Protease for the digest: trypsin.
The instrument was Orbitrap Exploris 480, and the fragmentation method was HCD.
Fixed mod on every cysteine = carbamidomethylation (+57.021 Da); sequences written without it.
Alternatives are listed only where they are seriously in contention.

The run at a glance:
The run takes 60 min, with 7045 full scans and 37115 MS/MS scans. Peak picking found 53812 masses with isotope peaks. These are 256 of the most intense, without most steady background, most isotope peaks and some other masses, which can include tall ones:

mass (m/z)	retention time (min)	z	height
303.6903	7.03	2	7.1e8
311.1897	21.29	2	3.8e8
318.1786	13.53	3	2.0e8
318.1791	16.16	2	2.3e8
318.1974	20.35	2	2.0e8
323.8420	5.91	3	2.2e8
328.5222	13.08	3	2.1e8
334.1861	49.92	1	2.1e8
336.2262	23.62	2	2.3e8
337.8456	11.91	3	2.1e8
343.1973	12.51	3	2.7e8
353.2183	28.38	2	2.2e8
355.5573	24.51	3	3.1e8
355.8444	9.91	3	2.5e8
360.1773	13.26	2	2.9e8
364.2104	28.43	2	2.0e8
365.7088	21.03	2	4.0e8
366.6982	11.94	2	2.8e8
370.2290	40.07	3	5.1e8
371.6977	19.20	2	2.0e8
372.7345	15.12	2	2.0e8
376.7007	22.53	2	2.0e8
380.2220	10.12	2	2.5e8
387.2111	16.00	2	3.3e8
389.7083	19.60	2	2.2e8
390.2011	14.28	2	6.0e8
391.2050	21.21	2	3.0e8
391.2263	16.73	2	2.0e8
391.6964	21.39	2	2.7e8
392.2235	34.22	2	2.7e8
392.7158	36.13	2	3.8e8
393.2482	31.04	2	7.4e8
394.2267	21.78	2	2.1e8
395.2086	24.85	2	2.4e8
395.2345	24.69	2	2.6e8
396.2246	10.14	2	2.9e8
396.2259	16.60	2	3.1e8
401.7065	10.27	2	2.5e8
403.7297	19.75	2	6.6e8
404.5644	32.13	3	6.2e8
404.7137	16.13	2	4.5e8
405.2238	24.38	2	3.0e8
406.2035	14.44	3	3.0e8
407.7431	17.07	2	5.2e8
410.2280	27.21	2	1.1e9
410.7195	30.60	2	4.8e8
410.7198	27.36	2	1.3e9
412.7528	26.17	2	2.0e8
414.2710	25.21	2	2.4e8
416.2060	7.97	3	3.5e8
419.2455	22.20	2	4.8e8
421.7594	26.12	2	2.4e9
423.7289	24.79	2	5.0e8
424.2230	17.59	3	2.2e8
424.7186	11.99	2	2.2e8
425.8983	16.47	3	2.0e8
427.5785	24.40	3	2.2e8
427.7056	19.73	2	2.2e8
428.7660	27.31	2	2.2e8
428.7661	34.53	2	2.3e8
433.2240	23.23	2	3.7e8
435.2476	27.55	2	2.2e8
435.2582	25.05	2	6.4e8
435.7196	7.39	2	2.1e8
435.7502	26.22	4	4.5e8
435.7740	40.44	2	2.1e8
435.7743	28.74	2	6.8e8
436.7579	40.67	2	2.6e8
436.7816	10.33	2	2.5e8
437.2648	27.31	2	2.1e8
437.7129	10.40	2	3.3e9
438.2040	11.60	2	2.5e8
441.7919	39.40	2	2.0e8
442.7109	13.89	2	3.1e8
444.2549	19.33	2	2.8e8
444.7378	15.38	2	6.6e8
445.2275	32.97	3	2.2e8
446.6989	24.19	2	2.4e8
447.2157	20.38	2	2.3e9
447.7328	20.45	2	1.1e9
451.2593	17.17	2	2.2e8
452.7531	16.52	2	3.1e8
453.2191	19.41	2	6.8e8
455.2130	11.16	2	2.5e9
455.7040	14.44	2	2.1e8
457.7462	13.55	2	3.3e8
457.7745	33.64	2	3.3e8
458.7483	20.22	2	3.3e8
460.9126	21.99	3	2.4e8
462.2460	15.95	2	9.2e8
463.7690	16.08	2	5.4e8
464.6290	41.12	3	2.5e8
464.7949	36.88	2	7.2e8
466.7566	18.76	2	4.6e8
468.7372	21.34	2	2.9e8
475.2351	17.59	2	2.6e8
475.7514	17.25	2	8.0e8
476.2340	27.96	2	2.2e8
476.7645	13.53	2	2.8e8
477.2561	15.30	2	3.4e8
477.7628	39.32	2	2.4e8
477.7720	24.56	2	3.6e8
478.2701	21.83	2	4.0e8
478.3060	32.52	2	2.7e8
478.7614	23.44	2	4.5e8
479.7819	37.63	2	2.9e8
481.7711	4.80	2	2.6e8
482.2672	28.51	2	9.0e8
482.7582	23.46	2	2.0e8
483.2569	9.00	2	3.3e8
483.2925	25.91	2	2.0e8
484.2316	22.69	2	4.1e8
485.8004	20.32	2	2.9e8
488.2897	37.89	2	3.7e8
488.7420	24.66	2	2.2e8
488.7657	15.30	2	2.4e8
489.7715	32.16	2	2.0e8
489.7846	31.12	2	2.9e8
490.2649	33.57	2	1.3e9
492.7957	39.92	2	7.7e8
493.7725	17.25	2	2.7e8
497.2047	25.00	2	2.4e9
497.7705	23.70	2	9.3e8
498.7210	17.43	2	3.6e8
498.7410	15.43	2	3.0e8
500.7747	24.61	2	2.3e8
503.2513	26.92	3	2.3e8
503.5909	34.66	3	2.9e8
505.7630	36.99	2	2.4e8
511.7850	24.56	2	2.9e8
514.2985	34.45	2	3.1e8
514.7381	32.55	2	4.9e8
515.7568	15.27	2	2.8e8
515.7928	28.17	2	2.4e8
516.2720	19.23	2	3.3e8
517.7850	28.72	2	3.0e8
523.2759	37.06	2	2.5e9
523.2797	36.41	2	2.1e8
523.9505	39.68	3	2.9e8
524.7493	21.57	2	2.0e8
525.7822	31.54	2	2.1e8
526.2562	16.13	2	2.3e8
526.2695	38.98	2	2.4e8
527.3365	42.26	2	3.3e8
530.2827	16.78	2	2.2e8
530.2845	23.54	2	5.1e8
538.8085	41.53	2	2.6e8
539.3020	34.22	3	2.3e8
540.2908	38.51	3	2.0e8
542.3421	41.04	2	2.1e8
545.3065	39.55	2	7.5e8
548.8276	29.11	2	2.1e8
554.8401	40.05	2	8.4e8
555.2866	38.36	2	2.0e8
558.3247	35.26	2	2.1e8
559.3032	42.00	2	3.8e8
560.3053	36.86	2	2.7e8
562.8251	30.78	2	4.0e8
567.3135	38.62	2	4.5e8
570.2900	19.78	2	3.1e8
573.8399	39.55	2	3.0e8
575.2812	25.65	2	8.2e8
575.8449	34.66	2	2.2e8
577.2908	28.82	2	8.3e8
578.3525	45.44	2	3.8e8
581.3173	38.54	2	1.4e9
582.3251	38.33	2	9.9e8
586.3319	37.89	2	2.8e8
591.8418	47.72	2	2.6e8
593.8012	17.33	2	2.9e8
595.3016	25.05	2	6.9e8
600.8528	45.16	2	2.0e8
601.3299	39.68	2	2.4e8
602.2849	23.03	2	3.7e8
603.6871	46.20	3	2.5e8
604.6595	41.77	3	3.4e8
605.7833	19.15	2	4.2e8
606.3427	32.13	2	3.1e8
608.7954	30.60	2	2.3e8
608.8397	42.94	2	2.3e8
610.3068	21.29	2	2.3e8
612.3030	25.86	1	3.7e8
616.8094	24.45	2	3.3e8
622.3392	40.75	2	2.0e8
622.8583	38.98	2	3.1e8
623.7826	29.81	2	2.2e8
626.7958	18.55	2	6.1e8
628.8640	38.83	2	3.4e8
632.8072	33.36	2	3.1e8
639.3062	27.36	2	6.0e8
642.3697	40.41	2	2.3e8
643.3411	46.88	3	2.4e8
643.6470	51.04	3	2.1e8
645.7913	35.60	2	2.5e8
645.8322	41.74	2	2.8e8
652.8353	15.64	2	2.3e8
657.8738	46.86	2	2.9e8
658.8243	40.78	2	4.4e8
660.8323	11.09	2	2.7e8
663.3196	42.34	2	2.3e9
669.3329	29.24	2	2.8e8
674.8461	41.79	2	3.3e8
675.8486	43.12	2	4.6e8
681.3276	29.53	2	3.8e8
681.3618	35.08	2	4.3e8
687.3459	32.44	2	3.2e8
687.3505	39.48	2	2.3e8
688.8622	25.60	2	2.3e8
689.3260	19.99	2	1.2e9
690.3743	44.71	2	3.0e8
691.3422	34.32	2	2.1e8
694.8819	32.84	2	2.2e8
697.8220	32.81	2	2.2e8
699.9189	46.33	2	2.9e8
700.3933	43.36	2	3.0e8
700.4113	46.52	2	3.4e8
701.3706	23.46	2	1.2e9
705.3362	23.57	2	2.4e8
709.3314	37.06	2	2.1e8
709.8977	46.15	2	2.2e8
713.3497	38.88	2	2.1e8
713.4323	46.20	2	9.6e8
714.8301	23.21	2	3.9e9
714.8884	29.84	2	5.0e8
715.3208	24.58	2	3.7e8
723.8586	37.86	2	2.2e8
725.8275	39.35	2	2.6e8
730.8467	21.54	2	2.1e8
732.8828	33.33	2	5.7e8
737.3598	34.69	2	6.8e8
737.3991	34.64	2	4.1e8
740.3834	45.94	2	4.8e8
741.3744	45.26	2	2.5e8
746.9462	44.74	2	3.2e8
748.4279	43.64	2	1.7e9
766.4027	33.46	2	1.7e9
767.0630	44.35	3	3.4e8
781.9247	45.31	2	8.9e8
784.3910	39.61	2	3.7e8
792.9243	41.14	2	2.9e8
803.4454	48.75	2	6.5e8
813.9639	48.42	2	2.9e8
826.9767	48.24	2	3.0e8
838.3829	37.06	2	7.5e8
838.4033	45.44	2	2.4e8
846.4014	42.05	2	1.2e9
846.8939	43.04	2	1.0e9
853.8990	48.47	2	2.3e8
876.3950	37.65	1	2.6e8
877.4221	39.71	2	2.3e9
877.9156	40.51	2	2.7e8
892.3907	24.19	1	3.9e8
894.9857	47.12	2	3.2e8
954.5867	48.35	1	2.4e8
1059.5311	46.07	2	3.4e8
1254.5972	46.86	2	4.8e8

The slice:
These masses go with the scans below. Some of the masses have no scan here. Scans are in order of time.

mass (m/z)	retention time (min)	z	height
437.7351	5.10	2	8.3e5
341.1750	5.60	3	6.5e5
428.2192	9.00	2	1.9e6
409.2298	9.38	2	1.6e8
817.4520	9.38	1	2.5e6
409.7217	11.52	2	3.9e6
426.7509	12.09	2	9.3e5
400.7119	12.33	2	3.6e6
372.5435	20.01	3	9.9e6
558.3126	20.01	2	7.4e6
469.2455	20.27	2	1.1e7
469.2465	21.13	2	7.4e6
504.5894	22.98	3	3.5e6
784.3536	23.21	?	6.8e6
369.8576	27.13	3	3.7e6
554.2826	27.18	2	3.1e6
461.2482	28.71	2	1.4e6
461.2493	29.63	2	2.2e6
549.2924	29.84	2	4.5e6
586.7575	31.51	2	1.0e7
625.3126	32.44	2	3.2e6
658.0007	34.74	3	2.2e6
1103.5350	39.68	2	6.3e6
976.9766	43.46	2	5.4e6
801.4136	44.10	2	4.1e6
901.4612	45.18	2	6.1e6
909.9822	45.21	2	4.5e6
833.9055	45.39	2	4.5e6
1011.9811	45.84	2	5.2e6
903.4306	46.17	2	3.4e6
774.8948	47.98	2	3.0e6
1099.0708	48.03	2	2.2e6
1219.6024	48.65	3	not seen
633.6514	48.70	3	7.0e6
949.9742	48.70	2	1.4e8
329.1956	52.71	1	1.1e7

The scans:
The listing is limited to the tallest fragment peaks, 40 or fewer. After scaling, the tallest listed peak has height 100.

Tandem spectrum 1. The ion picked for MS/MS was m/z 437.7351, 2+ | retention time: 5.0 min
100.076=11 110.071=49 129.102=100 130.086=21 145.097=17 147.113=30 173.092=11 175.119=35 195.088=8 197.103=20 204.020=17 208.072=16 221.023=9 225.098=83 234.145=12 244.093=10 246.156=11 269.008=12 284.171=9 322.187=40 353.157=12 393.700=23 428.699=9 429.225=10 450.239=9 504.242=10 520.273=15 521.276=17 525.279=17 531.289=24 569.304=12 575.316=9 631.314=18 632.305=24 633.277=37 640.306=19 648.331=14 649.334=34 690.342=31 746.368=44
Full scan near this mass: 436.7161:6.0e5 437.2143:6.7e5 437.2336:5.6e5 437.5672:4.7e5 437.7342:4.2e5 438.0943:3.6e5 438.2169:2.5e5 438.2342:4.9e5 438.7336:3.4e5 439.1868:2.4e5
What each peak is: 175.119 (y1) | 246.156 (y2) | 429.225 (p-NH3^2) | 504.242 (y4) | 746.368 (y6)
Call: KLEEEAR [confident, 99%]

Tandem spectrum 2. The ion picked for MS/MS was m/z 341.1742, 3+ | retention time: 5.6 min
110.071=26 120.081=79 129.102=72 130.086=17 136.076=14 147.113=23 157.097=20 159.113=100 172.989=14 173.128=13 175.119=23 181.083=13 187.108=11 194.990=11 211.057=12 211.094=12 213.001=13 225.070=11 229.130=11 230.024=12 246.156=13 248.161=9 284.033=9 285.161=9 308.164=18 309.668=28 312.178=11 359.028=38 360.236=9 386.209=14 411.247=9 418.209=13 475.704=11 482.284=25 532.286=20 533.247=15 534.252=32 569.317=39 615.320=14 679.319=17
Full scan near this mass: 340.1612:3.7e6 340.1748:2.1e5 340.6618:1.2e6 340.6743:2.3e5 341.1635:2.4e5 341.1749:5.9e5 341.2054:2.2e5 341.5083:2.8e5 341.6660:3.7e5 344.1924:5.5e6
What each peak is: 129.102 (y1-H2O) | 130.086 (y1-NH3) | 147.113 (y1) | 159.113 (a2) | 187.108 (b2) | 229.130 (y4-H2O^2) | 360.236 (y3) | 386.209 (y8-CH4SO^2) | 418.209 (y8^2) | 532.286 (y5) | 615.320 (y6-CH4SO) | 679.319 (y6)
Call: SVGVM(ox)GDGRK [confident, 98%]

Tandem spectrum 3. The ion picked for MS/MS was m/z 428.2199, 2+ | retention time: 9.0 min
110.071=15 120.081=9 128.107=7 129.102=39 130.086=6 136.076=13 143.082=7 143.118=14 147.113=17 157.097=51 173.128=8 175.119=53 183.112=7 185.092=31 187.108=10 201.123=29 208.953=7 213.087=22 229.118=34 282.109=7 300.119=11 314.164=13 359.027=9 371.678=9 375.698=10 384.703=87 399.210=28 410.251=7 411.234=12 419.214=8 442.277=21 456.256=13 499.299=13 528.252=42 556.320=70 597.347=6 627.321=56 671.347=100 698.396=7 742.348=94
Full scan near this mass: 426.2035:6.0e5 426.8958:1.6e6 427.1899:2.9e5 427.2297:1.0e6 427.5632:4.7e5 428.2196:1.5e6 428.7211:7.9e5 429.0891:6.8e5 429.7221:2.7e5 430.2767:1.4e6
What each peak is: 110.071 (imm H) | 175.119 (y1) | 201.123 (a2) | 229.118 (b2) | 314.164 (y5^2) | 371.678 (y6^2) | 399.210 (y3) | 419.214 (p-H2O^2) | 528.252 (y4) | 627.321 (y5) | 742.348 (y6)
Call: IDVESHR [confident, 98%]

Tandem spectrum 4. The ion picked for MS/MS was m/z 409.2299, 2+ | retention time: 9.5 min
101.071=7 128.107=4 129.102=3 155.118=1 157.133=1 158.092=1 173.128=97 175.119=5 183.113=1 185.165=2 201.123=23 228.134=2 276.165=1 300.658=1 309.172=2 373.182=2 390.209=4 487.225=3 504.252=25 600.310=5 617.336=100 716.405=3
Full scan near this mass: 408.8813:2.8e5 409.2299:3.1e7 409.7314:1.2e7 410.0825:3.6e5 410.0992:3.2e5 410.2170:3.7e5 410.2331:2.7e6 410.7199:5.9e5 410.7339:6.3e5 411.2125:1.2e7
What each peak is: 158.092 (y1-NH3) | 173.128 (a2) | 175.119 (y1) | 183.113 (b2-H2O) | 201.123 (b2) | 228.134 (int LN) | 276.165 (y2) | 300.658 (y5-NH3^2) | 309.172 (y5^2) | 373.182 (y3-NH3) | 390.209 (y3) | 487.225 (y4-NH3) | 504.252 (y4) | 600.310 (y5-NH3) | 617.336 (y5) | 716.405 (y6)
Call: TVLNNTR [confident, 99%]

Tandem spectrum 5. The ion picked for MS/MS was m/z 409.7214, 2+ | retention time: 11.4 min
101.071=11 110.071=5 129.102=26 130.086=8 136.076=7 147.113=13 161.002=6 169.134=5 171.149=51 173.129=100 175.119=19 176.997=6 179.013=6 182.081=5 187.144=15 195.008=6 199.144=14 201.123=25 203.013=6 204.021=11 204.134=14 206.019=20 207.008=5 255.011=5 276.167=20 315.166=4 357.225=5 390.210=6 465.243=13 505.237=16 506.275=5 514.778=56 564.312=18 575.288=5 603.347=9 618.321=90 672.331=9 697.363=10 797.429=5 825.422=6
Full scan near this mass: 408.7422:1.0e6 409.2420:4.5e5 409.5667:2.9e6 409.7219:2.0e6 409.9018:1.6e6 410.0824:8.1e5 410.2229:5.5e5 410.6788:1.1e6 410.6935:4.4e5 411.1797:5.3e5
Relative to scan 4, this peptide measures about 0.98 Da heavier. The peaks in common include scan 4's b2, y1, y2 and y3. Shifted by that mass: that scan's y4 to 505.237, y5 to 618.321.
What each peak is: 173.129 (a2) | 175.119 (y1) | 201.123 (b2) | 276.167 (y2) | 390.210 (y3) | 505.237 (y4) | 618.321 (y5)
Call: TVLN(deam)NTR [probable, 95%]

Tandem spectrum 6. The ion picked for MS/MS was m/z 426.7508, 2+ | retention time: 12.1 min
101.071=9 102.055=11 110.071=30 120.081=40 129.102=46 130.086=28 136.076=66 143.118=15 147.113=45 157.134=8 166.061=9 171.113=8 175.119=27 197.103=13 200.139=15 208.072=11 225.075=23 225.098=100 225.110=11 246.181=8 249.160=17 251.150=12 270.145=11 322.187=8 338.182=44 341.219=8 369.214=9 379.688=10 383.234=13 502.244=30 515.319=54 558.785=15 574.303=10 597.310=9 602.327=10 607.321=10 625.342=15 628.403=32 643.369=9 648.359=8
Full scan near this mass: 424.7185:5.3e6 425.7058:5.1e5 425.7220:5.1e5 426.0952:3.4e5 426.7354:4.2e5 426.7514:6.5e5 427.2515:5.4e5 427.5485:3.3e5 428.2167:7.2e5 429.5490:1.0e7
What each peak is: 110.071 (imm H) | 129.102 (y1-H2O) | 130.086 (y1-NH3) | 143.118 (int AV-CO) | 147.113 (y1) | 171.113 (int AV) | 197.103 (a2) | 225.098 (b2) | 246.181 (y2) | 249.160 (y5-H2O^2) | 251.150 (int HI) | 270.145 (int PTA) | 338.182 (b3) | 369.214 (int PTAV) | 383.234 (y7^2) | 515.319 (y5) | 607.321 (b6) | 628.403 (y6)
Call: SHIPTAVK [confident, 99%]

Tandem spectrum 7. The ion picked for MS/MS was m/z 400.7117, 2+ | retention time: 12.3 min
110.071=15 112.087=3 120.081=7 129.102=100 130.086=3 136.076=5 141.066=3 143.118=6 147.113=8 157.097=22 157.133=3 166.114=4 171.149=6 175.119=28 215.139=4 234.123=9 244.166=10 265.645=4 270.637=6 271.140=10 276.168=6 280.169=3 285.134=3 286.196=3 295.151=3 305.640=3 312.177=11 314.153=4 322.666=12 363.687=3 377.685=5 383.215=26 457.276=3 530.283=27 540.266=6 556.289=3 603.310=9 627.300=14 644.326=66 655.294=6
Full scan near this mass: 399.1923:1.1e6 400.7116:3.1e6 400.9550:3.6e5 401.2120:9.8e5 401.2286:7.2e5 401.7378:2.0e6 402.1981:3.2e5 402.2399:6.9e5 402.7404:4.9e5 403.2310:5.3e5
What each peak is: 110.071 (imm H) | 112.087 (imm R-NH3) | 120.081 (imm F) | 129.102 (a2) | 157.097 (b2) | 175.119 (y1) | 265.645 (y4^2) | 271.140 (b3) | 295.151 (y2-NH3) | 312.177 (y2) | 314.153 (y5-NH3^2) | 322.666 (y5^2) | 363.687 (y6-NH3^2) | 383.215 (y3) | 530.283 (y4) | 627.300 (y5-NH3) | 644.326 (y5)
Call: GVNFAHR [confident, 99%]

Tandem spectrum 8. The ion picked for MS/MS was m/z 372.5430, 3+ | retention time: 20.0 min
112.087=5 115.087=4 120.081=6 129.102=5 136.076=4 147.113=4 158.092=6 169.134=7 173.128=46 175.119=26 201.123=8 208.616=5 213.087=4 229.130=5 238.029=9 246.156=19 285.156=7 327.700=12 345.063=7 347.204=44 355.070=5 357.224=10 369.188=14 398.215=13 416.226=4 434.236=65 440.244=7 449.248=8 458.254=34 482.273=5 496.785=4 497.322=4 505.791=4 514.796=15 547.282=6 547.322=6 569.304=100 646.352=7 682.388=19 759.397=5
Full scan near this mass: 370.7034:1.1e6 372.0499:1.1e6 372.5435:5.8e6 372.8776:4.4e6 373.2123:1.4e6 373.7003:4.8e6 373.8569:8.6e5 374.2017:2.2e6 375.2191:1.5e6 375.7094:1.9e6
What each peak is: 112.087 (imm R-NH3) | 158.092 (y1-NH3) | 173.128 (a2) | 175.119 (y1) | 201.123 (b2) | 208.616 (y4-H2O^2) | 213.087 (int PD) | 229.130 (y2-NH3) | 246.156 (y2) | 285.156 (b5^2) | 347.204 (y3) | 357.224 (b3) | 369.188 (int RPD) | 416.226 (y4-H2O) | 434.236 (y4) | 449.248 (y8-H2O^2) | 458.254 (y8^2) | 482.273 (int LRPD) | 505.791 (y9-H2O^2) | 514.796 (y9^2) | 547.322 (y5) | 569.304 (b5) | 682.388 (b6) | 759.397 (y7)
Call: SLRPDLSTAR [confident, 99%]

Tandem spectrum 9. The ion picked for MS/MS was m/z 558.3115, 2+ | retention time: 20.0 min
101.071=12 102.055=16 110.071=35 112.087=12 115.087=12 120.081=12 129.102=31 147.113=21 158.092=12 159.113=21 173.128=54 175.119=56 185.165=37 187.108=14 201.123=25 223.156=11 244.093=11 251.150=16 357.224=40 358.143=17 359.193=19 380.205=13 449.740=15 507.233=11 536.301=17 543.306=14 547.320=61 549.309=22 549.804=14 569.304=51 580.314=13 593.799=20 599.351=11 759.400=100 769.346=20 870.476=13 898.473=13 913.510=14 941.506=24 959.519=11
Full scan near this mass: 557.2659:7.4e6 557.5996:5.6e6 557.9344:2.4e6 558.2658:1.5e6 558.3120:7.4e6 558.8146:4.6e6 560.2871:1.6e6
Same neutral mass as scan 8, in a different charge state and at about the same time. Recurring here: that scan's b2, b3, b5, y1, y5 and y7.
What each peak is: 112.087 (imm R-NH3) | 158.092 (y1-NH3) | 173.128 (a2) | 175.119 (y1) | 201.123 (b2) | 357.224 (b3) | 380.205 (y7^2) | 449.740 (y8-NH3^2) | 547.320 (y5) | 549.309 (p-H2O^2) | 549.804 (p-NH3^2) | 569.304 (b5) | 759.400 (y7) | 870.476 (b8) | 898.473 (y8-NH3) | 913.510 (a9) | 941.506 (b9)
Call: SLRPDLSTAR [confident, 98%]

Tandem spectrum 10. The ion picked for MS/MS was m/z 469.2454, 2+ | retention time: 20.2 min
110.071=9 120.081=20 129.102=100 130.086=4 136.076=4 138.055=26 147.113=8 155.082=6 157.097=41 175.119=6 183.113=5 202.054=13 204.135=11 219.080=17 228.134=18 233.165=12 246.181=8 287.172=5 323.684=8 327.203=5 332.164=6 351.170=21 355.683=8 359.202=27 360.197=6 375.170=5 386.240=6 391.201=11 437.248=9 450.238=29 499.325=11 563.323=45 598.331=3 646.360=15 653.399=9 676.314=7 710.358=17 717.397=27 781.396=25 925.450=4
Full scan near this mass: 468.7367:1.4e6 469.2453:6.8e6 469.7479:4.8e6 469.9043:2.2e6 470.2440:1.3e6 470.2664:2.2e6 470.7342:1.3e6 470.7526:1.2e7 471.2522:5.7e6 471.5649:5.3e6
What each peak is: 129.102 (a2) | 130.086 (y1-NH3) | 147.113 (y1) | 157.097 (b2) | 204.135 (y2) | 219.080 (int AM(ox)) | 228.134 (b3) | 287.172 (y3-CH4SO) | 323.684 (y6-CH4SO^2) | 332.164 (int AM(ox)I) | 351.170 (y3) | 355.683 (y6^2) | 359.202 (y7-CH4SO^2) | 360.197 (int M(ox)IV) | 375.170 (b4) | 386.240 (y4-CH4SO) | 391.201 (y7^2) | 437.248 (p-CH4SO^2) | 450.238 (y4) | 499.325 (y5-CH4SO) | 563.323 (y5) | 646.360 (y6-CH4SO) | 710.358 (y6) | 717.397 (y7-CH4SO) | 781.396 (y7)
Call: GVAM(ox)IVM(ox)GK [confident, 99%]

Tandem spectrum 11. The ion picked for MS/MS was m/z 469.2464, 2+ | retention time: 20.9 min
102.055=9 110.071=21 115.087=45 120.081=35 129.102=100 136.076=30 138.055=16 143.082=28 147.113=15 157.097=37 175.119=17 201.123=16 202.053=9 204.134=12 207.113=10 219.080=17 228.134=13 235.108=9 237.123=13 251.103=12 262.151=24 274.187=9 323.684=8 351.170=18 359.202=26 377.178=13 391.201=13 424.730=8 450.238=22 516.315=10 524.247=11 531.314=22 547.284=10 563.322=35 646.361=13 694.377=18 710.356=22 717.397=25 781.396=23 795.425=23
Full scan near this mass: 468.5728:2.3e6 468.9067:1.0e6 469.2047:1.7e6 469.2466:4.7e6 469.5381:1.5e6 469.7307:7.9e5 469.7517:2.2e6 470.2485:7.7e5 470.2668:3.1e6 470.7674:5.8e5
The same precursor as scan 10. The peaks in common include scan 10's y1, y2, y3, y4, y5, y6, y7 and y7^2.
What each peak is: 129.102 (a2) | 147.113 (y1) | 157.097 (b2) | 204.134 (y2) | 228.134 (b3) | 351.170 (y3) | 359.202 (y7-CH4SO^2) | 391.201 (y7^2) | 450.238 (y4) | 563.322 (y5) | 646.361 (y6-CH4SO) | 710.356 (y6) | 717.397 (y7-CH4SO) | 781.396 (y7)
Call: GVAM(ox)IVM(ox)GK [confident, 99%]

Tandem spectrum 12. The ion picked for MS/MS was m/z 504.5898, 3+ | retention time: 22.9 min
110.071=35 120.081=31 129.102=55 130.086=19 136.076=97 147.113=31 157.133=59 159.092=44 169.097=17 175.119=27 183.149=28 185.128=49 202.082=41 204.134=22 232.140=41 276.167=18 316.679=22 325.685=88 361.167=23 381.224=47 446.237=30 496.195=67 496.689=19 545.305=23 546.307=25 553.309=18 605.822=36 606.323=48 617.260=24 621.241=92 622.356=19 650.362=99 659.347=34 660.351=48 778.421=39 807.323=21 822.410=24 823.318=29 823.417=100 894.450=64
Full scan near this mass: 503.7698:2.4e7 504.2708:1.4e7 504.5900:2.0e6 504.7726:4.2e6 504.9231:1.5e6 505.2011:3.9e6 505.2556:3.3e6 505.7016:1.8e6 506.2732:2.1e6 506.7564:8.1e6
What each peak is: 110.071 (imm H) | 129.102 (y1-H2O) | 130.086 (y1-NH3) | 147.113 (y1) | 316.679 (y6-H2O^2) | 325.685 (y6^2) | 381.224 (y3) | 553.309 (y5) | 617.260 (b6-H2O) | 650.362 (y6) | 778.421 (y8)
Call: DGTM(ox)TLVGAPATPHK [probable, 90%]
Likely co-fragmented peptide: IAYNVEAAR (2+, m/z 503.77): 175.119 (y1) | 185.128 (b2) | 446.237 (y4) | 545.305 (y5) | 659.347 (y6) | 822.410 (y7)

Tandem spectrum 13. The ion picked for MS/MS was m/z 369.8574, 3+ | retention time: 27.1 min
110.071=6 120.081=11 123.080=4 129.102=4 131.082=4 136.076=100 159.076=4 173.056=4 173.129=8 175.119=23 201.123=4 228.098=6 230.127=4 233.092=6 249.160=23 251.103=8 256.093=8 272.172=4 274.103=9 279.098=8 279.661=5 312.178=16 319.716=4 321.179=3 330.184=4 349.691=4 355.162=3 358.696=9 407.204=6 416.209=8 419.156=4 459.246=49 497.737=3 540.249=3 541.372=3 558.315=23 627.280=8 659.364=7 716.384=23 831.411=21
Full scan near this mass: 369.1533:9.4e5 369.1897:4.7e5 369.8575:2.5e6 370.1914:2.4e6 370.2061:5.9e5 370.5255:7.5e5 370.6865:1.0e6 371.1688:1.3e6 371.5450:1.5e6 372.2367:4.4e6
What each peak is: 110.071 (imm H) | 120.081 (imm F) | 131.082 (int GT-CO) | 136.076 (imm Y) | 159.076 (int GT) | 173.056 (int DG) | 173.129 (int TV-CO) | 175.119 (y1) | 201.123 (int TV) | 230.127 (y3^2) | 249.160 (a2) | 251.103 (int YD-CO) | 256.093 (int DGT-H2O) | 274.103 (int DGT) | 279.098 (int YD) | 279.661 (y4^2) | 312.178 (y2) | 321.179 (y5-H2O^2) | 330.184 (y5^2) | 349.691 (y6-H2O^2) | 358.696 (y6^2) | 407.204 (y7-H2O^2) | 416.209 (y7^2) | 459.246 (y3) | 497.737 (y8^2) | 558.315 (y4) | 659.364 (y5) | 716.384 (y6) | 831.411 (y7)
Call: LYDGTVFHR [confident, 99%]

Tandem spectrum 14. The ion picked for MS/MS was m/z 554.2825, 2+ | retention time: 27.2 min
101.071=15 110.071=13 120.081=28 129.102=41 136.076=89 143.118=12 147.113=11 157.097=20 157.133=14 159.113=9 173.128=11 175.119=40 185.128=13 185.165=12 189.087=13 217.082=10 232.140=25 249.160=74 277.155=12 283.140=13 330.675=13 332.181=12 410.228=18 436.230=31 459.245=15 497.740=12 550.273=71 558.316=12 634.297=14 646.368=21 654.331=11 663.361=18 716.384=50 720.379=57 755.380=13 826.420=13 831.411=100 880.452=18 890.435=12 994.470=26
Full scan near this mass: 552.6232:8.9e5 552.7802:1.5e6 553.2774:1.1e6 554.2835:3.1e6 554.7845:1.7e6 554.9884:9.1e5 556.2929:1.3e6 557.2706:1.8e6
The same neutral mass as scan 13, in a different charge state and at about the same time. Shared peaks include that scan's y1, y3, y4, y6, y7 and y8^2.
What each peak is: 110.071 (imm H) | 120.081 (imm F) | 136.076 (imm Y) | 175.119 (y1) | 249.160 (a2) | 277.155 (b2) | 459.245 (y3) | 497.740 (y8^2) | 558.316 (y4) | 716.384 (y6) | 831.411 (y7) | 994.470 (y8)
Call: LYDGTVFHR [confident, 99%]

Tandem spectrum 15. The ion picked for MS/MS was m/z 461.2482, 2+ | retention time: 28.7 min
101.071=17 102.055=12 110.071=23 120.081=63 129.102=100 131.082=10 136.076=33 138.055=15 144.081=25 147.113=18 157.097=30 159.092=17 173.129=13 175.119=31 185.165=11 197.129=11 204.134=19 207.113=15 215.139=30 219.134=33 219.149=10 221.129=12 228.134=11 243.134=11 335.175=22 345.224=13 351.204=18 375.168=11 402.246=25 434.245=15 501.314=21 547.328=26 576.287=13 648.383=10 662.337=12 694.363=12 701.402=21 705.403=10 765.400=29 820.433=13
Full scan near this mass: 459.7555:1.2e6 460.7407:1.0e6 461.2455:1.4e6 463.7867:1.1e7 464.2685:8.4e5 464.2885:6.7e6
Against scan 10, this peptide measures about 15.99 Da lighter. Recurring here: scan 10's b2, b3, b4, y1 and y2. Moved by the same mass: scan 10's y3 to 335.175, y4 to 434.245, y5 to 547.328, y6 to 694.363, y7 to 765.400.
What each peak is: 129.102 (a2) | 147.113 (y1) | 157.097 (b2) | 204.134 (y2) | 228.134 (b3) | 335.175 (y3) | 375.168 (b4) | 434.245 (y4) | 547.328 (y5) | 694.363 (y6) | 701.402 (y7-CH4SO) | 765.400 (y7)
Call: GVAM(ox)IVMGK [confident, 99%]

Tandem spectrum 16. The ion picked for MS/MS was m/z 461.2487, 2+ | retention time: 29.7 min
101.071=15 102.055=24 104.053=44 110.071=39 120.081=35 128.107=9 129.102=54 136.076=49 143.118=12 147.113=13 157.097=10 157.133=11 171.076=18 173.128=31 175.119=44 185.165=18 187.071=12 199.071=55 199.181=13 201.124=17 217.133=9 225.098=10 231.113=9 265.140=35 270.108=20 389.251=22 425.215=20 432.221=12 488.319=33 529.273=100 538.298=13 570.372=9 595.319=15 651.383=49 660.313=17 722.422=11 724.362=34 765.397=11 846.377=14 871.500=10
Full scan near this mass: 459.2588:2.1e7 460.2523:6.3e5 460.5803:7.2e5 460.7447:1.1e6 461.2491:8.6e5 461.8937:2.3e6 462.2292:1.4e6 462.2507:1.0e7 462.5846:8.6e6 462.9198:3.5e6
What each peak is: 104.053 (imm M) | 129.102 (a2) | 147.113 (y1) | 157.097 (b2) | 765.397 (y7)
Call: GVAM(ox)IVMGK [possible, 45%] or GVAMIVM(ox)GK [possible, 40%]
Likely co-fragmented peptide: HSSLLGEMPQER (3+, m/z 461.89): 175.119 (y1) | 225.098 (b2) | 425.215 (b4) | 432.221 (y3) | 529.273 (y4) | 538.298 (b5) | 595.319 (b6) | 660.313 (y5) | 724.362 (b7) | 846.377 (y7)

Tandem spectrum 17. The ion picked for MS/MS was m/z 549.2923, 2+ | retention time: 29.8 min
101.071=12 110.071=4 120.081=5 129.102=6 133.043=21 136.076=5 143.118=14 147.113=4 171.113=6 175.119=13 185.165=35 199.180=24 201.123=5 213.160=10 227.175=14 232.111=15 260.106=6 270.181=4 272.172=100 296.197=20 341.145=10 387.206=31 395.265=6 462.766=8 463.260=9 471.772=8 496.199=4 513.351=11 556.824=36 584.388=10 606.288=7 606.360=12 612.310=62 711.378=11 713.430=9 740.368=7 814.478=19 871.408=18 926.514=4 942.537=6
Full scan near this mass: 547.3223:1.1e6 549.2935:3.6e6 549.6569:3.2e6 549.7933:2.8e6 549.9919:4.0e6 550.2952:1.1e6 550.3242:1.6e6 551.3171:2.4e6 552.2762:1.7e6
What each peak is: 133.043 (imm C(cam)) | 175.119 (y1) | 199.180 (a2) | 227.175 (b2) | 232.111 (int CV-CO) | 260.106 (int CV) | 272.172 (y2) | 341.145 (int PAGD) | 387.206 (b3) | 612.310 (y6) | 871.408 (y8)
Call: LLCVPAGDPR [confident, 99%]

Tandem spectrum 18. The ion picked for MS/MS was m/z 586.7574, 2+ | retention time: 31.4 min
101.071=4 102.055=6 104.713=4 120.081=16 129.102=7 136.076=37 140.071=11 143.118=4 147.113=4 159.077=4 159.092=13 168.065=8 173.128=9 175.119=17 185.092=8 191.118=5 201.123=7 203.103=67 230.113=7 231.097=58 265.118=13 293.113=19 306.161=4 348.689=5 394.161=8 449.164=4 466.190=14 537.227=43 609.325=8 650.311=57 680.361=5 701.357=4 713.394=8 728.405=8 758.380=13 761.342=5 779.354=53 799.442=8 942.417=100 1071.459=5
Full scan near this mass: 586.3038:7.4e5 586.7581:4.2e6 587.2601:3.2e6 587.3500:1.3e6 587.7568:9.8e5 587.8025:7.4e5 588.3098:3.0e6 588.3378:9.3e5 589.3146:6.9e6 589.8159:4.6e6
What each peak is: 102.055 (imm E) | 136.076 (imm Y) | 175.119 (y1) | 203.103 (a2) | 231.097 (b2) | 265.118 (int EY-CO) | 293.113 (int EY) | 306.161 (y2) | 394.161 (b3) | 449.164 (y3-NH3) | 466.190 (y3) | 537.227 (y4) | 650.311 (y5) | 761.342 (y6-H2O) | 779.354 (y6) | 942.417 (y7) | 1071.459 (y8)
Call: TEYELACMR [confident, 99%]

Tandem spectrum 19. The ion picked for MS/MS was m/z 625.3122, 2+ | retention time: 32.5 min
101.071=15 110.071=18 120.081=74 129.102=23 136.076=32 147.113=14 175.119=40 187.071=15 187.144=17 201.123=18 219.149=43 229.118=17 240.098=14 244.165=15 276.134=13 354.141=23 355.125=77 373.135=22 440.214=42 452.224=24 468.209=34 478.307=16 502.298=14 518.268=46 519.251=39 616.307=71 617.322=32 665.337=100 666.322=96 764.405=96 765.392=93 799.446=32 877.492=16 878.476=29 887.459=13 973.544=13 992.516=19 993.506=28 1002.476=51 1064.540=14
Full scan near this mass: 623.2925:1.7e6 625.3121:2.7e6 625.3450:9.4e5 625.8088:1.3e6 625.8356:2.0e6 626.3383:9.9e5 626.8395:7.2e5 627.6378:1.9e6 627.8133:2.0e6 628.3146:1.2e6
What each peak is: 101.071 (imm Q) | 120.081 (imm F) | 175.119 (y1) | 187.071 (b2) | 201.123 (int DI-CO) | 229.118 (int DI) | 240.098 (b3-H2O) | 355.125 (b4-H2O) | 373.135 (b4) | 468.209 (b5-H2O) | 518.268 (y5) | 616.307 (p-H2O^2) | 665.337 (y6) | 764.405 (y7) | 877.492 (y8) | 992.516 (y9)
Call: Q(deam)GADIVFGSAQR [likely, 75%] or QGADIVFGSAQ(deam)R [unlikely, 20%]

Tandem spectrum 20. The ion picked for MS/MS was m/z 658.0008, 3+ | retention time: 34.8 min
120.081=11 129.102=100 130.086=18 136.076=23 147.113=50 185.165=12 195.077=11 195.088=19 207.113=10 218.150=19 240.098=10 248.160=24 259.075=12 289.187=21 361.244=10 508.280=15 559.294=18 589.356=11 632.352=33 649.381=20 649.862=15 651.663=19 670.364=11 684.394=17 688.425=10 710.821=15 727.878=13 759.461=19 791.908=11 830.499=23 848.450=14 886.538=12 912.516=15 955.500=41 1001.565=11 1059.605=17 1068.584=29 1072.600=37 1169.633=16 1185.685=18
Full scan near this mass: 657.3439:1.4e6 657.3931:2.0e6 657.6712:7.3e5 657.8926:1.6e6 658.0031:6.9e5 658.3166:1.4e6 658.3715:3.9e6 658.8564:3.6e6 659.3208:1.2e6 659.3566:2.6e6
What each peak is: 129.102 (y1-H2O) | 130.086 (y1-NH3) | 147.113 (y1) | 218.150 (y2) | 259.075 (b2-NH3) | 651.663 (p-H2O^3) | 670.364 (y12^2) | 727.878 (y13^2) | 791.908 (y14^2) | 848.450 (y15^2)
Call: QM(ox)LQDLGREPTPEELAK picked at isotope +1 [probable, 90%]

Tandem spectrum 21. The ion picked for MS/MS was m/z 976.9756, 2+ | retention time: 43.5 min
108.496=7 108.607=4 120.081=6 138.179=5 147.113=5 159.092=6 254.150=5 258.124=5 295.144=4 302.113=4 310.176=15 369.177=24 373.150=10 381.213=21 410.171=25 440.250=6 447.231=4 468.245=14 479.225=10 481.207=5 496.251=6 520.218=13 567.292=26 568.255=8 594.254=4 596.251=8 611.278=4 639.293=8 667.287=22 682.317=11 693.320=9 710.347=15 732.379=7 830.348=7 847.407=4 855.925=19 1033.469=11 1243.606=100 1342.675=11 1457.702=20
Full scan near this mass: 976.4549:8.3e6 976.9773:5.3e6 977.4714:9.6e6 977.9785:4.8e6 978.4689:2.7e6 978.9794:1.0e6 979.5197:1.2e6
What each peak is: 159.092 (imm W) | 254.150 (int PGV) | 302.113 (int DW) | 369.177 (int PGVD) | 447.231 (y4) | 468.245 (int PGVDV) | 479.225 (b6-NH3) | 496.251 (b6) | 594.254 (b7-NH3) | 611.278 (b7) | 693.320 (b8-NH3) | 710.347 (b8) | 732.379 (y6) | 847.407 (y7) | 855.925 (y16^2) | 1033.469 (y9) | 1243.606 (y11) | 1342.675 (y12) | 1457.702 (y13)
Call: GANPGVDVPIGEDWVQGSR [probable, 90%]

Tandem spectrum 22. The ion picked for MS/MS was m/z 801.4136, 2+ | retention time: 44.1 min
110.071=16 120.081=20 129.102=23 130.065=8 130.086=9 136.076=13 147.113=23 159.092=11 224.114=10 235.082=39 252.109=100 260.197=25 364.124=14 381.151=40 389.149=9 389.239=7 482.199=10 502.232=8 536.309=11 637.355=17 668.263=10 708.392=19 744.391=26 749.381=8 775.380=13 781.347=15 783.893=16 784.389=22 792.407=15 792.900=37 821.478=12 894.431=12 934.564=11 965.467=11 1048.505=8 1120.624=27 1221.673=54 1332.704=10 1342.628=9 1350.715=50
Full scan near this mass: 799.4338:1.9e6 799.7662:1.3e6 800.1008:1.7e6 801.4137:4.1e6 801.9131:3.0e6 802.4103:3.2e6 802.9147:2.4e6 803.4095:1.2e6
What each peak is: 110.071 (imm H) | 120.081 (imm F) | 129.102 (y1-H2O) | 130.086 (y1-NH3) | 147.113 (y1) | 224.114 (a2) | 235.082 (b2-NH3) | 252.109 (b2) | 260.197 (y2) | 364.124 (b3-NH3) | 381.151 (b3) | 389.239 (y3) | 482.199 (b4) | 536.309 (y4) | 637.355 (y5) | 668.263 (b6) | 708.392 (y6) | 744.391 (y13^2) | 781.347 (b7) | 792.407 (p-H2O^2) | 792.900 (p-NH3^2) | 821.478 (y7) | 894.431 (b8) | 934.564 (y8) | 965.467 (b9) | 1048.505 (b10-H2O) | 1120.624 (y10) | 1221.673 (y11) | 1332.704 (y12-H2O) | 1342.628 (b12) | 1350.715 (y12)
Call: NHETGELLATFELK [confident, 99%]

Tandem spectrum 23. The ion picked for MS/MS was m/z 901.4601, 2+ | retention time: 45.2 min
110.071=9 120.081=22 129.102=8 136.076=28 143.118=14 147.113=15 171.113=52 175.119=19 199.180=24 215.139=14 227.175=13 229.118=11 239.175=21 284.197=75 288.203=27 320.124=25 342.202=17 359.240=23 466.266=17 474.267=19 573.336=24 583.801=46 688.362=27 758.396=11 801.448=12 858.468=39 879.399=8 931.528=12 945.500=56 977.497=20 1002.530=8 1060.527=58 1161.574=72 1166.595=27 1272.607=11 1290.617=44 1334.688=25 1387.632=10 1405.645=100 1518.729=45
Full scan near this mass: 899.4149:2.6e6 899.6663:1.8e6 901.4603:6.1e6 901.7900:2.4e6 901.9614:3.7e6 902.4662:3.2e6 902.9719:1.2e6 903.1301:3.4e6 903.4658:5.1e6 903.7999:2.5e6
What each peak is: 143.118 (a2) | 171.113 (b2) | 175.119 (y1) | 199.180 (int IL-CO) | 227.175 (int IL) | 229.118 (int LD) | 284.197 (b3) | 288.203 (y2) | 342.202 (int ILD) | 359.240 (y3) | 474.267 (y4) | 573.336 (y5) | 688.362 (y6) | 801.448 (y7) | 858.468 (y8) | 945.500 (y9) | 1060.527 (y10) | 1161.574 (y11) | 1272.607 (y12-H2O) | 1290.617 (y12) | 1387.632 (y13-H2O) | 1405.645 (y13) | 1518.729 (y14)
Call: VAILDETDSGLDVDALR [confident, 99%]

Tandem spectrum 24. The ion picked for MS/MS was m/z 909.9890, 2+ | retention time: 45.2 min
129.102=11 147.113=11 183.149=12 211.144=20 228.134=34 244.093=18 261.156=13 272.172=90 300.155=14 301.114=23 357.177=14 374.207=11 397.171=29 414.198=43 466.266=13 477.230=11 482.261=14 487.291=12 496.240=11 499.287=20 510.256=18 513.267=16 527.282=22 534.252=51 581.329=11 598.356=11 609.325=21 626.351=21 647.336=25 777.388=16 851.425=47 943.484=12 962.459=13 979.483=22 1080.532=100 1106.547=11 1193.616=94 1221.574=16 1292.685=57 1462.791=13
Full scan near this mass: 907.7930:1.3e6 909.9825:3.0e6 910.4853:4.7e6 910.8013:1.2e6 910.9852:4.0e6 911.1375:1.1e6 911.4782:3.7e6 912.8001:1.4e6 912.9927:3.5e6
What each peak is: 129.102 (y1-H2O) | 147.113 (y1) | 228.134 (b2) | 244.093 (int NE) | 261.156 (y2) | 300.155 (int EGL) | 301.114 (int NEG) | 357.177 (b3) | 397.171 (b4-NH3) | 414.198 (b4) | 477.230 (y4) | 499.287 (a5) | 510.256 (b5-NH3) | 527.282 (b5) | 534.252 (y5) | 598.356 (a6) | 609.325 (b6-NH3) | 626.351 (b6) | 647.336 (y6) | 851.425 (y8) | 962.459 (y9-NH3) | 979.483 (y9) | 1080.532 (y10) | 1193.616 (y11) | 1292.685 (y12) | 1462.791 (y14)
Call: LNEGLVITQGFIGSENK [probable, 90%]

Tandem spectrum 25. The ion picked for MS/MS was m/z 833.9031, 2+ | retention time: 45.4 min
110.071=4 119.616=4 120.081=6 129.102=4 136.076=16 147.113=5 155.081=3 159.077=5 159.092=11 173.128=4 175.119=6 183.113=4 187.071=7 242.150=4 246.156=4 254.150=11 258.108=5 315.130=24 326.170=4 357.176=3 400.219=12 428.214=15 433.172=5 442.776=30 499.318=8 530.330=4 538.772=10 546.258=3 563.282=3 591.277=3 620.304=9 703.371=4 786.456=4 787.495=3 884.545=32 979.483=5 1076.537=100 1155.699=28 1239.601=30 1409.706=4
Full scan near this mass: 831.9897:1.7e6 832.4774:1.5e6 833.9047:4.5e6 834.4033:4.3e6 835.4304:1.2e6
What each peak is: 120.081 (imm F) | 136.076 (imm Y) | 159.077 (a2) | 175.119 (y1) | 187.071 (b2) | 242.150 (int AGL) | 246.156 (y2) | 258.108 (b3) | 315.130 (b4) | 400.219 (a5) | 428.214 (b5) | 538.772 (y9^2) | 563.282 (a6) | 591.277 (b6) | 620.304 (y10^2) | 703.371 (y6) | 979.483 (y8) | 1076.537 (y9) | 1239.601 (y10) | 1409.706 (y12)
Call: DAAGLYPFENTLEAR [confident, 99%]

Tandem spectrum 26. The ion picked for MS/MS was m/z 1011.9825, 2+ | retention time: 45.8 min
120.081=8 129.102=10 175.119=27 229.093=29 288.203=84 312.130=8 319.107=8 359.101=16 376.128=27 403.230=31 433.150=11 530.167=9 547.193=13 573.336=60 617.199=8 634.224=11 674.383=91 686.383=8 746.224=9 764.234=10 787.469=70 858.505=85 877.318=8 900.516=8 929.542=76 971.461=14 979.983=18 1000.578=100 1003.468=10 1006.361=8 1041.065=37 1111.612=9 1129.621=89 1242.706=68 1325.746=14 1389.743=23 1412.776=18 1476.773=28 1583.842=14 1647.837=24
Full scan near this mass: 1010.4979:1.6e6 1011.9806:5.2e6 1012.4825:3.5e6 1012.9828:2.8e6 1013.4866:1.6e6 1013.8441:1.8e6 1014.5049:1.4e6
What each peak is: 175.119 (y1) | 229.093 (b2) | 288.203 (y2) | 312.130 (b3-CH4SO) | 319.107 (int NM(ox)G) | 359.101 (b3-NH3) | 376.128 (b3) | 403.230 (y3) | 433.150 (b4) | 530.167 (b5-NH3) | 547.193 (b5) | 573.336 (y5) | 617.199 (b6-NH3) | 634.224 (b6) | 674.383 (y6) | 764.234 (b7-NH3) | 787.469 (y7) | 858.505 (y8) | 877.318 (b8-NH3) | 929.542 (y9) | 979.983 (p-CH4SO^2) | 1000.578 (y10) | 1003.468 (p-NH3^2) | 1006.361 (b9-NH3) | 1111.612 (y11-H2O) | 1129.621 (y11) | 1242.706 (y12) | 1325.746 (y13-CH4SO) | 1389.743 (y13) | 1412.776 (y14-CH4SO) | 1476.773 (y14) | 1583.842 (y16-CH4SO) | 1647.837 (y16)
Call: NNM(ox)GNSM(ox)LEAAALTGLDLR [confident, 99%]

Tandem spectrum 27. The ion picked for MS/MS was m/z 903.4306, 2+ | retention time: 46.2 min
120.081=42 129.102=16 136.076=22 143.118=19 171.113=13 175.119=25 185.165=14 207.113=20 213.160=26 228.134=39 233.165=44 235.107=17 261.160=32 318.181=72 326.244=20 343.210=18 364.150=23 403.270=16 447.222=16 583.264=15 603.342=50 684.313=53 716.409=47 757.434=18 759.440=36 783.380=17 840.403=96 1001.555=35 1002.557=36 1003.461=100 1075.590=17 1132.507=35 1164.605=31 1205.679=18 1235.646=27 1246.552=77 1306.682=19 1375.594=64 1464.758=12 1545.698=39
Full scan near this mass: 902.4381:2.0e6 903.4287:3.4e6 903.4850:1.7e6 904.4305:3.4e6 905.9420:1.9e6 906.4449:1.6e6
What each peak is: 120.081 (imm F) | 136.076 (imm Y) | 143.118 (int GL-CO) | 171.113 (int GL) | 175.119 (y1) | 233.165 (a2) | 261.160 (b2) | 318.181 (b3) | 447.222 (int FGLE) | 583.264 (y4) | 684.313 (y5) | 783.380 (y6) | 840.403 (y7) | 1003.461 (y8) | 1132.507 (y9) | 1246.552 (y10) | 1375.594 (y11) | 1545.698 (y13)
Call: IFGLENEYGVTCTFR [confident, 99%]

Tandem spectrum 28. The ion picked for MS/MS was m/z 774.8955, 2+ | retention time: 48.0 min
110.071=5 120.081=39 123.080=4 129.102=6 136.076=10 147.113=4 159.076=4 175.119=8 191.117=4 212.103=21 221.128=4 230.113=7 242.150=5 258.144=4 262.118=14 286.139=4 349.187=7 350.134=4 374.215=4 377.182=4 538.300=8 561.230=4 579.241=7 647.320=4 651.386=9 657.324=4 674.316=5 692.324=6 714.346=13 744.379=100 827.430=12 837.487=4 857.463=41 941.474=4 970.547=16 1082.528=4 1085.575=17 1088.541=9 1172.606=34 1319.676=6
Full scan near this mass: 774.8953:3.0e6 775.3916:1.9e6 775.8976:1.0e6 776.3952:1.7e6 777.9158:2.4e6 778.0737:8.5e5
What each peak is: 120.081 (imm F) | 159.076 (b2) | 175.119 (y1) | 212.103 (b3-H2O) | 230.113 (b3) | 349.187 (a4) | 350.134 (int FSD) | 374.215 (y3) | 377.182 (b4) | 561.230 (b6-H2O) | 579.241 (b6) | 647.320 (y5) | 674.316 (b7-H2O) | 692.324 (b7) | 744.379 (y6) | 857.463 (y7) | 970.547 (y8) | 1085.575 (y9) | 1172.606 (y10) | 1319.676 (y11)
Call: ASAFSDILPSWAQR [confident, 99%]

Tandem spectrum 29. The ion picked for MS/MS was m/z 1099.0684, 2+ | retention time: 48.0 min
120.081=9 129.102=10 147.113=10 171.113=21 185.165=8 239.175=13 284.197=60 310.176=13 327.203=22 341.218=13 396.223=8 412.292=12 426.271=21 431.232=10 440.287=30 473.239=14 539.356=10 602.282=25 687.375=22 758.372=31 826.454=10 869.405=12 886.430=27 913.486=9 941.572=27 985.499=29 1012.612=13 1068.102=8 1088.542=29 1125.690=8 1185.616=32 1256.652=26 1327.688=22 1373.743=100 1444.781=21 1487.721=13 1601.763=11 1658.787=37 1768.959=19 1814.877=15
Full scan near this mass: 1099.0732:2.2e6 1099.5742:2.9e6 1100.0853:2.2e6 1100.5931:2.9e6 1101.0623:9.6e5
What each peak is: 129.102 (y1-H2O) | 147.113 (y1) | 171.113 (b2) | 284.197 (b3) | 310.176 (y2) | 341.218 (int LVQ) | 412.292 (a5) | 440.287 (b5) | 473.239 (y3) | 539.356 (b6) | 602.282 (y4) | 758.372 (y6) | 869.405 (y7-NH3) | 886.430 (y7) | 985.499 (y8) | 1185.616 (y10) | 1256.652 (y11) | 1327.688 (y12) | 1487.721 (y13) | 1601.763 (y14) | 1658.787 (y15) | 1814.877 (y17)
Call: VAIVGVGNCAASLVQGVEYYK [confident, 99%]

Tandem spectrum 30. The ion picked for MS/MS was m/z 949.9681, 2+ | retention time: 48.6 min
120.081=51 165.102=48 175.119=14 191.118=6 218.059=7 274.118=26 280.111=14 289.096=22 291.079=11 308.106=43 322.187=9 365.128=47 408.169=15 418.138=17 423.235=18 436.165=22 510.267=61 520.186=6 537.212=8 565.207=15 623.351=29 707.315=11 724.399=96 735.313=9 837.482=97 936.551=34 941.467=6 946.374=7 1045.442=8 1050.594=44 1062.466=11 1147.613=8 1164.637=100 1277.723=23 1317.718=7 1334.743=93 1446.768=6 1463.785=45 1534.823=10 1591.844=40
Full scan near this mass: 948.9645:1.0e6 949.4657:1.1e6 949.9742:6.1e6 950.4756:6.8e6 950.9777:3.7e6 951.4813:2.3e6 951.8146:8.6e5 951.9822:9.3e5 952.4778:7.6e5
What each peak is: 120.081 (imm F) | 175.119 (y1) | 218.059 (int CG) | 280.111 (a2) | 289.096 (int CGA) | 308.106 (b2) | 322.187 (y2) | 365.128 (b3) | 408.169 (a4) | 418.138 (int CGAE) | 423.235 (y3) | 436.165 (b4) | 510.267 (y4) | 537.212 (a5) | 565.207 (b5) | 623.351 (y5) | 707.315 (a7) | 724.399 (y6) | 735.313 (b7) | 837.482 (y7) | 936.551 (y8) | 941.467 (p-NH3^2) | 946.374 (b9-NH3) | 1045.442 (b10-NH3) | 1050.594 (y9) | 1062.466 (b10) | 1147.613 (y10-NH3) | 1164.637 (y10) | 1277.723 (y11) | 1317.718 (y12-NH3) | 1334.743 (y12) | 1446.768 (y13-NH3) | 1463.785 (y13) | 1534.823 (y14) | 1591.844 (y15)
Call: FCGAEGLNNVITLSTFR [probable, 90%]

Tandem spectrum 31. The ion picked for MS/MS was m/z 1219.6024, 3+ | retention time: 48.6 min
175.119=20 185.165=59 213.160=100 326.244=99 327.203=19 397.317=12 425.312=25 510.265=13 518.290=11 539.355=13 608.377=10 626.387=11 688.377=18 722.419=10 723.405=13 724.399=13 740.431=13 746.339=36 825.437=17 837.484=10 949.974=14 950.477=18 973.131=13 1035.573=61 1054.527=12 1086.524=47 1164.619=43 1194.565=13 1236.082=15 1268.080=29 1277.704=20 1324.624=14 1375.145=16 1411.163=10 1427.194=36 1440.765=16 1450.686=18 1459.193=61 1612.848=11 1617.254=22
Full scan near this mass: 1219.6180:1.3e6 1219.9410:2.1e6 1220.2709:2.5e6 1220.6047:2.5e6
What each peak is: 175.119 (y1) | 185.165 (a2) | 213.160 (b2) | 326.244 (b3) | 327.203 (int LVN) | 397.317 (a4) | 425.312 (b4) | 518.290 (y8^2) | 539.355 (b5) | 608.377 (b6-H2O) | 626.387 (b6) | 688.377 (y5) | 722.419 (b7-H2O) | 723.405 (b7-NH3) | 740.431 (b7) | 825.437 (y6) | 837.484 (b8) | 1035.573 (y8) | 1054.527 (y18-CH4SO^2) | 1086.524 (y18^2) | 1164.619 (y9) | 1194.565 (y20^2) | 1236.082 (y21-CH4SO^2) | 1268.080 (y21^2) | 1277.704 (y10) | 1324.624 (y22^2) | 1375.145 (y23^2) | 1427.194 (y25-CH4SO^2) | 1440.765 (y11) | 1450.686 (y25-NH3^2) | 1459.193 (y25^2) | 1612.848 (y13)
Call: VILVNSNPATIM(ox)TDPEM(ox)ADATYIEPIHWEVVR [confident, 99%]

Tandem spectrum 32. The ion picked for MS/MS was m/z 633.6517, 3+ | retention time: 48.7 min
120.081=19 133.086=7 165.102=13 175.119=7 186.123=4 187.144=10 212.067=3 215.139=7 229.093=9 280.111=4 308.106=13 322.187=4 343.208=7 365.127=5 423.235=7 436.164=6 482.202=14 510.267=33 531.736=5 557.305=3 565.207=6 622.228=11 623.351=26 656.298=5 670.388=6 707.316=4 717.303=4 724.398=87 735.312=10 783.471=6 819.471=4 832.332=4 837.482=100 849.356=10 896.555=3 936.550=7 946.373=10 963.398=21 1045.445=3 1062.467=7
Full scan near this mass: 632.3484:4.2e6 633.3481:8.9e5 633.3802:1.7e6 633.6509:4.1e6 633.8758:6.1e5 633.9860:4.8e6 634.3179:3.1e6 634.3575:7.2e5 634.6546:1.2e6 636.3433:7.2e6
Same neutral mass as scan 30, at another charge and at about the same time. The peaks in common include that scan's y1, y2, y3, y4, y5, y6, y7 and y8.
What each peak is: 120.081 (imm F) | 175.119 (y1) | 187.144 (int IT-CO) | 215.139 (int IT) | 229.093 (int NN) | 280.111 (a2) | 308.106 (b2) | 322.187 (y2) | 365.127 (b3) | 423.235 (y3) | 436.164 (b4) | 510.267 (y4) | 565.207 (b5) | 622.228 (b6) | 623.351 (y5) | 707.316 (a7) | 717.303 (b7-H2O) | 724.398 (y6) | 735.312 (b7) | 819.471 (y7-H2O) | 832.332 (b8-NH3) | 837.482 (y7) | 849.356 (b8) | 936.550 (y8) | 946.373 (b9-NH3) | 963.398 (b9) | 1045.445 (b10-NH3) | 1062.467 (b10)
Call: FCGAEGLNNVITLSTFR [confident, 99%]
Likely co-fragmented peptide: GALGALLLVDPAR (2+, m/z 633.38): 343.208 (y3) | 557.305 (y5) | 670.388 (y6) | 783.471 (y7) | 896.555 (y8)

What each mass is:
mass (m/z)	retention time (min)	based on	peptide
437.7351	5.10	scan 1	KLEEEAR
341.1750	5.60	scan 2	SVGVM(ox)GDGRK
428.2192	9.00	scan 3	IDVESHR
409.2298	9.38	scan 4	TVLNNTR
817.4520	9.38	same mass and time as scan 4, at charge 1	TVLNNTR
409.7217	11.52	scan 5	TVLN(deam)NTR
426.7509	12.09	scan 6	SHIPTAVK
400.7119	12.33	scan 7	GVNFAHR
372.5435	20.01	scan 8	SLRPDLSTAR
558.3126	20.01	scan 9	SLRPDLSTAR
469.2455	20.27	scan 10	GVAM(ox)IVM(ox)GK
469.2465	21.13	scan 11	GVAM(ox)IVM(ox)GK
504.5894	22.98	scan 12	DGTM(ox)TLVGAPATPHK
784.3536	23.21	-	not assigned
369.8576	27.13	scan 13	LYDGTVFHR
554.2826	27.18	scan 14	LYDGTVFHR
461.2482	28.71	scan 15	GVAM(ox)IVMGK
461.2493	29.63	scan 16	GVAM(ox)IVMGK (site uncertain)
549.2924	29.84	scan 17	LLCVPAGDPR
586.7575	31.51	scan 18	TEYELACMR
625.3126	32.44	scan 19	Q(deam)GADIVFGSAQR (site uncertain)
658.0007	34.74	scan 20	QM(ox)LQDLGREPTPEELAK picked at isotope +1
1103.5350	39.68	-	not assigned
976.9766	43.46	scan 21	GANPGVDVPIGEDWVQGSR
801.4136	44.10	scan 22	NHETGELLATFELK
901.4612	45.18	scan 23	VAILDETDSGLDVDALR
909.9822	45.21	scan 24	LNEGLVITQGFIGSENK
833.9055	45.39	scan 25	DAAGLYPFENTLEAR
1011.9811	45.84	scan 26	NNM(ox)GNSM(ox)LEAAALTGLDLR
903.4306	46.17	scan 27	IFGLENEYGVTCTFR
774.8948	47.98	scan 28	ASAFSDILPSWAQR
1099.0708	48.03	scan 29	VAIVGVGNCAASLVQGVEYYK
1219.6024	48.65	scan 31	VILVNSNPATIM(ox)TDPEM(ox)ADATYIEPIHWEVVR
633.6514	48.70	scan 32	FCGAEGLNNVITLSTFR
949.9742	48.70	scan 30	FCGAEGLNNVITLSTFR
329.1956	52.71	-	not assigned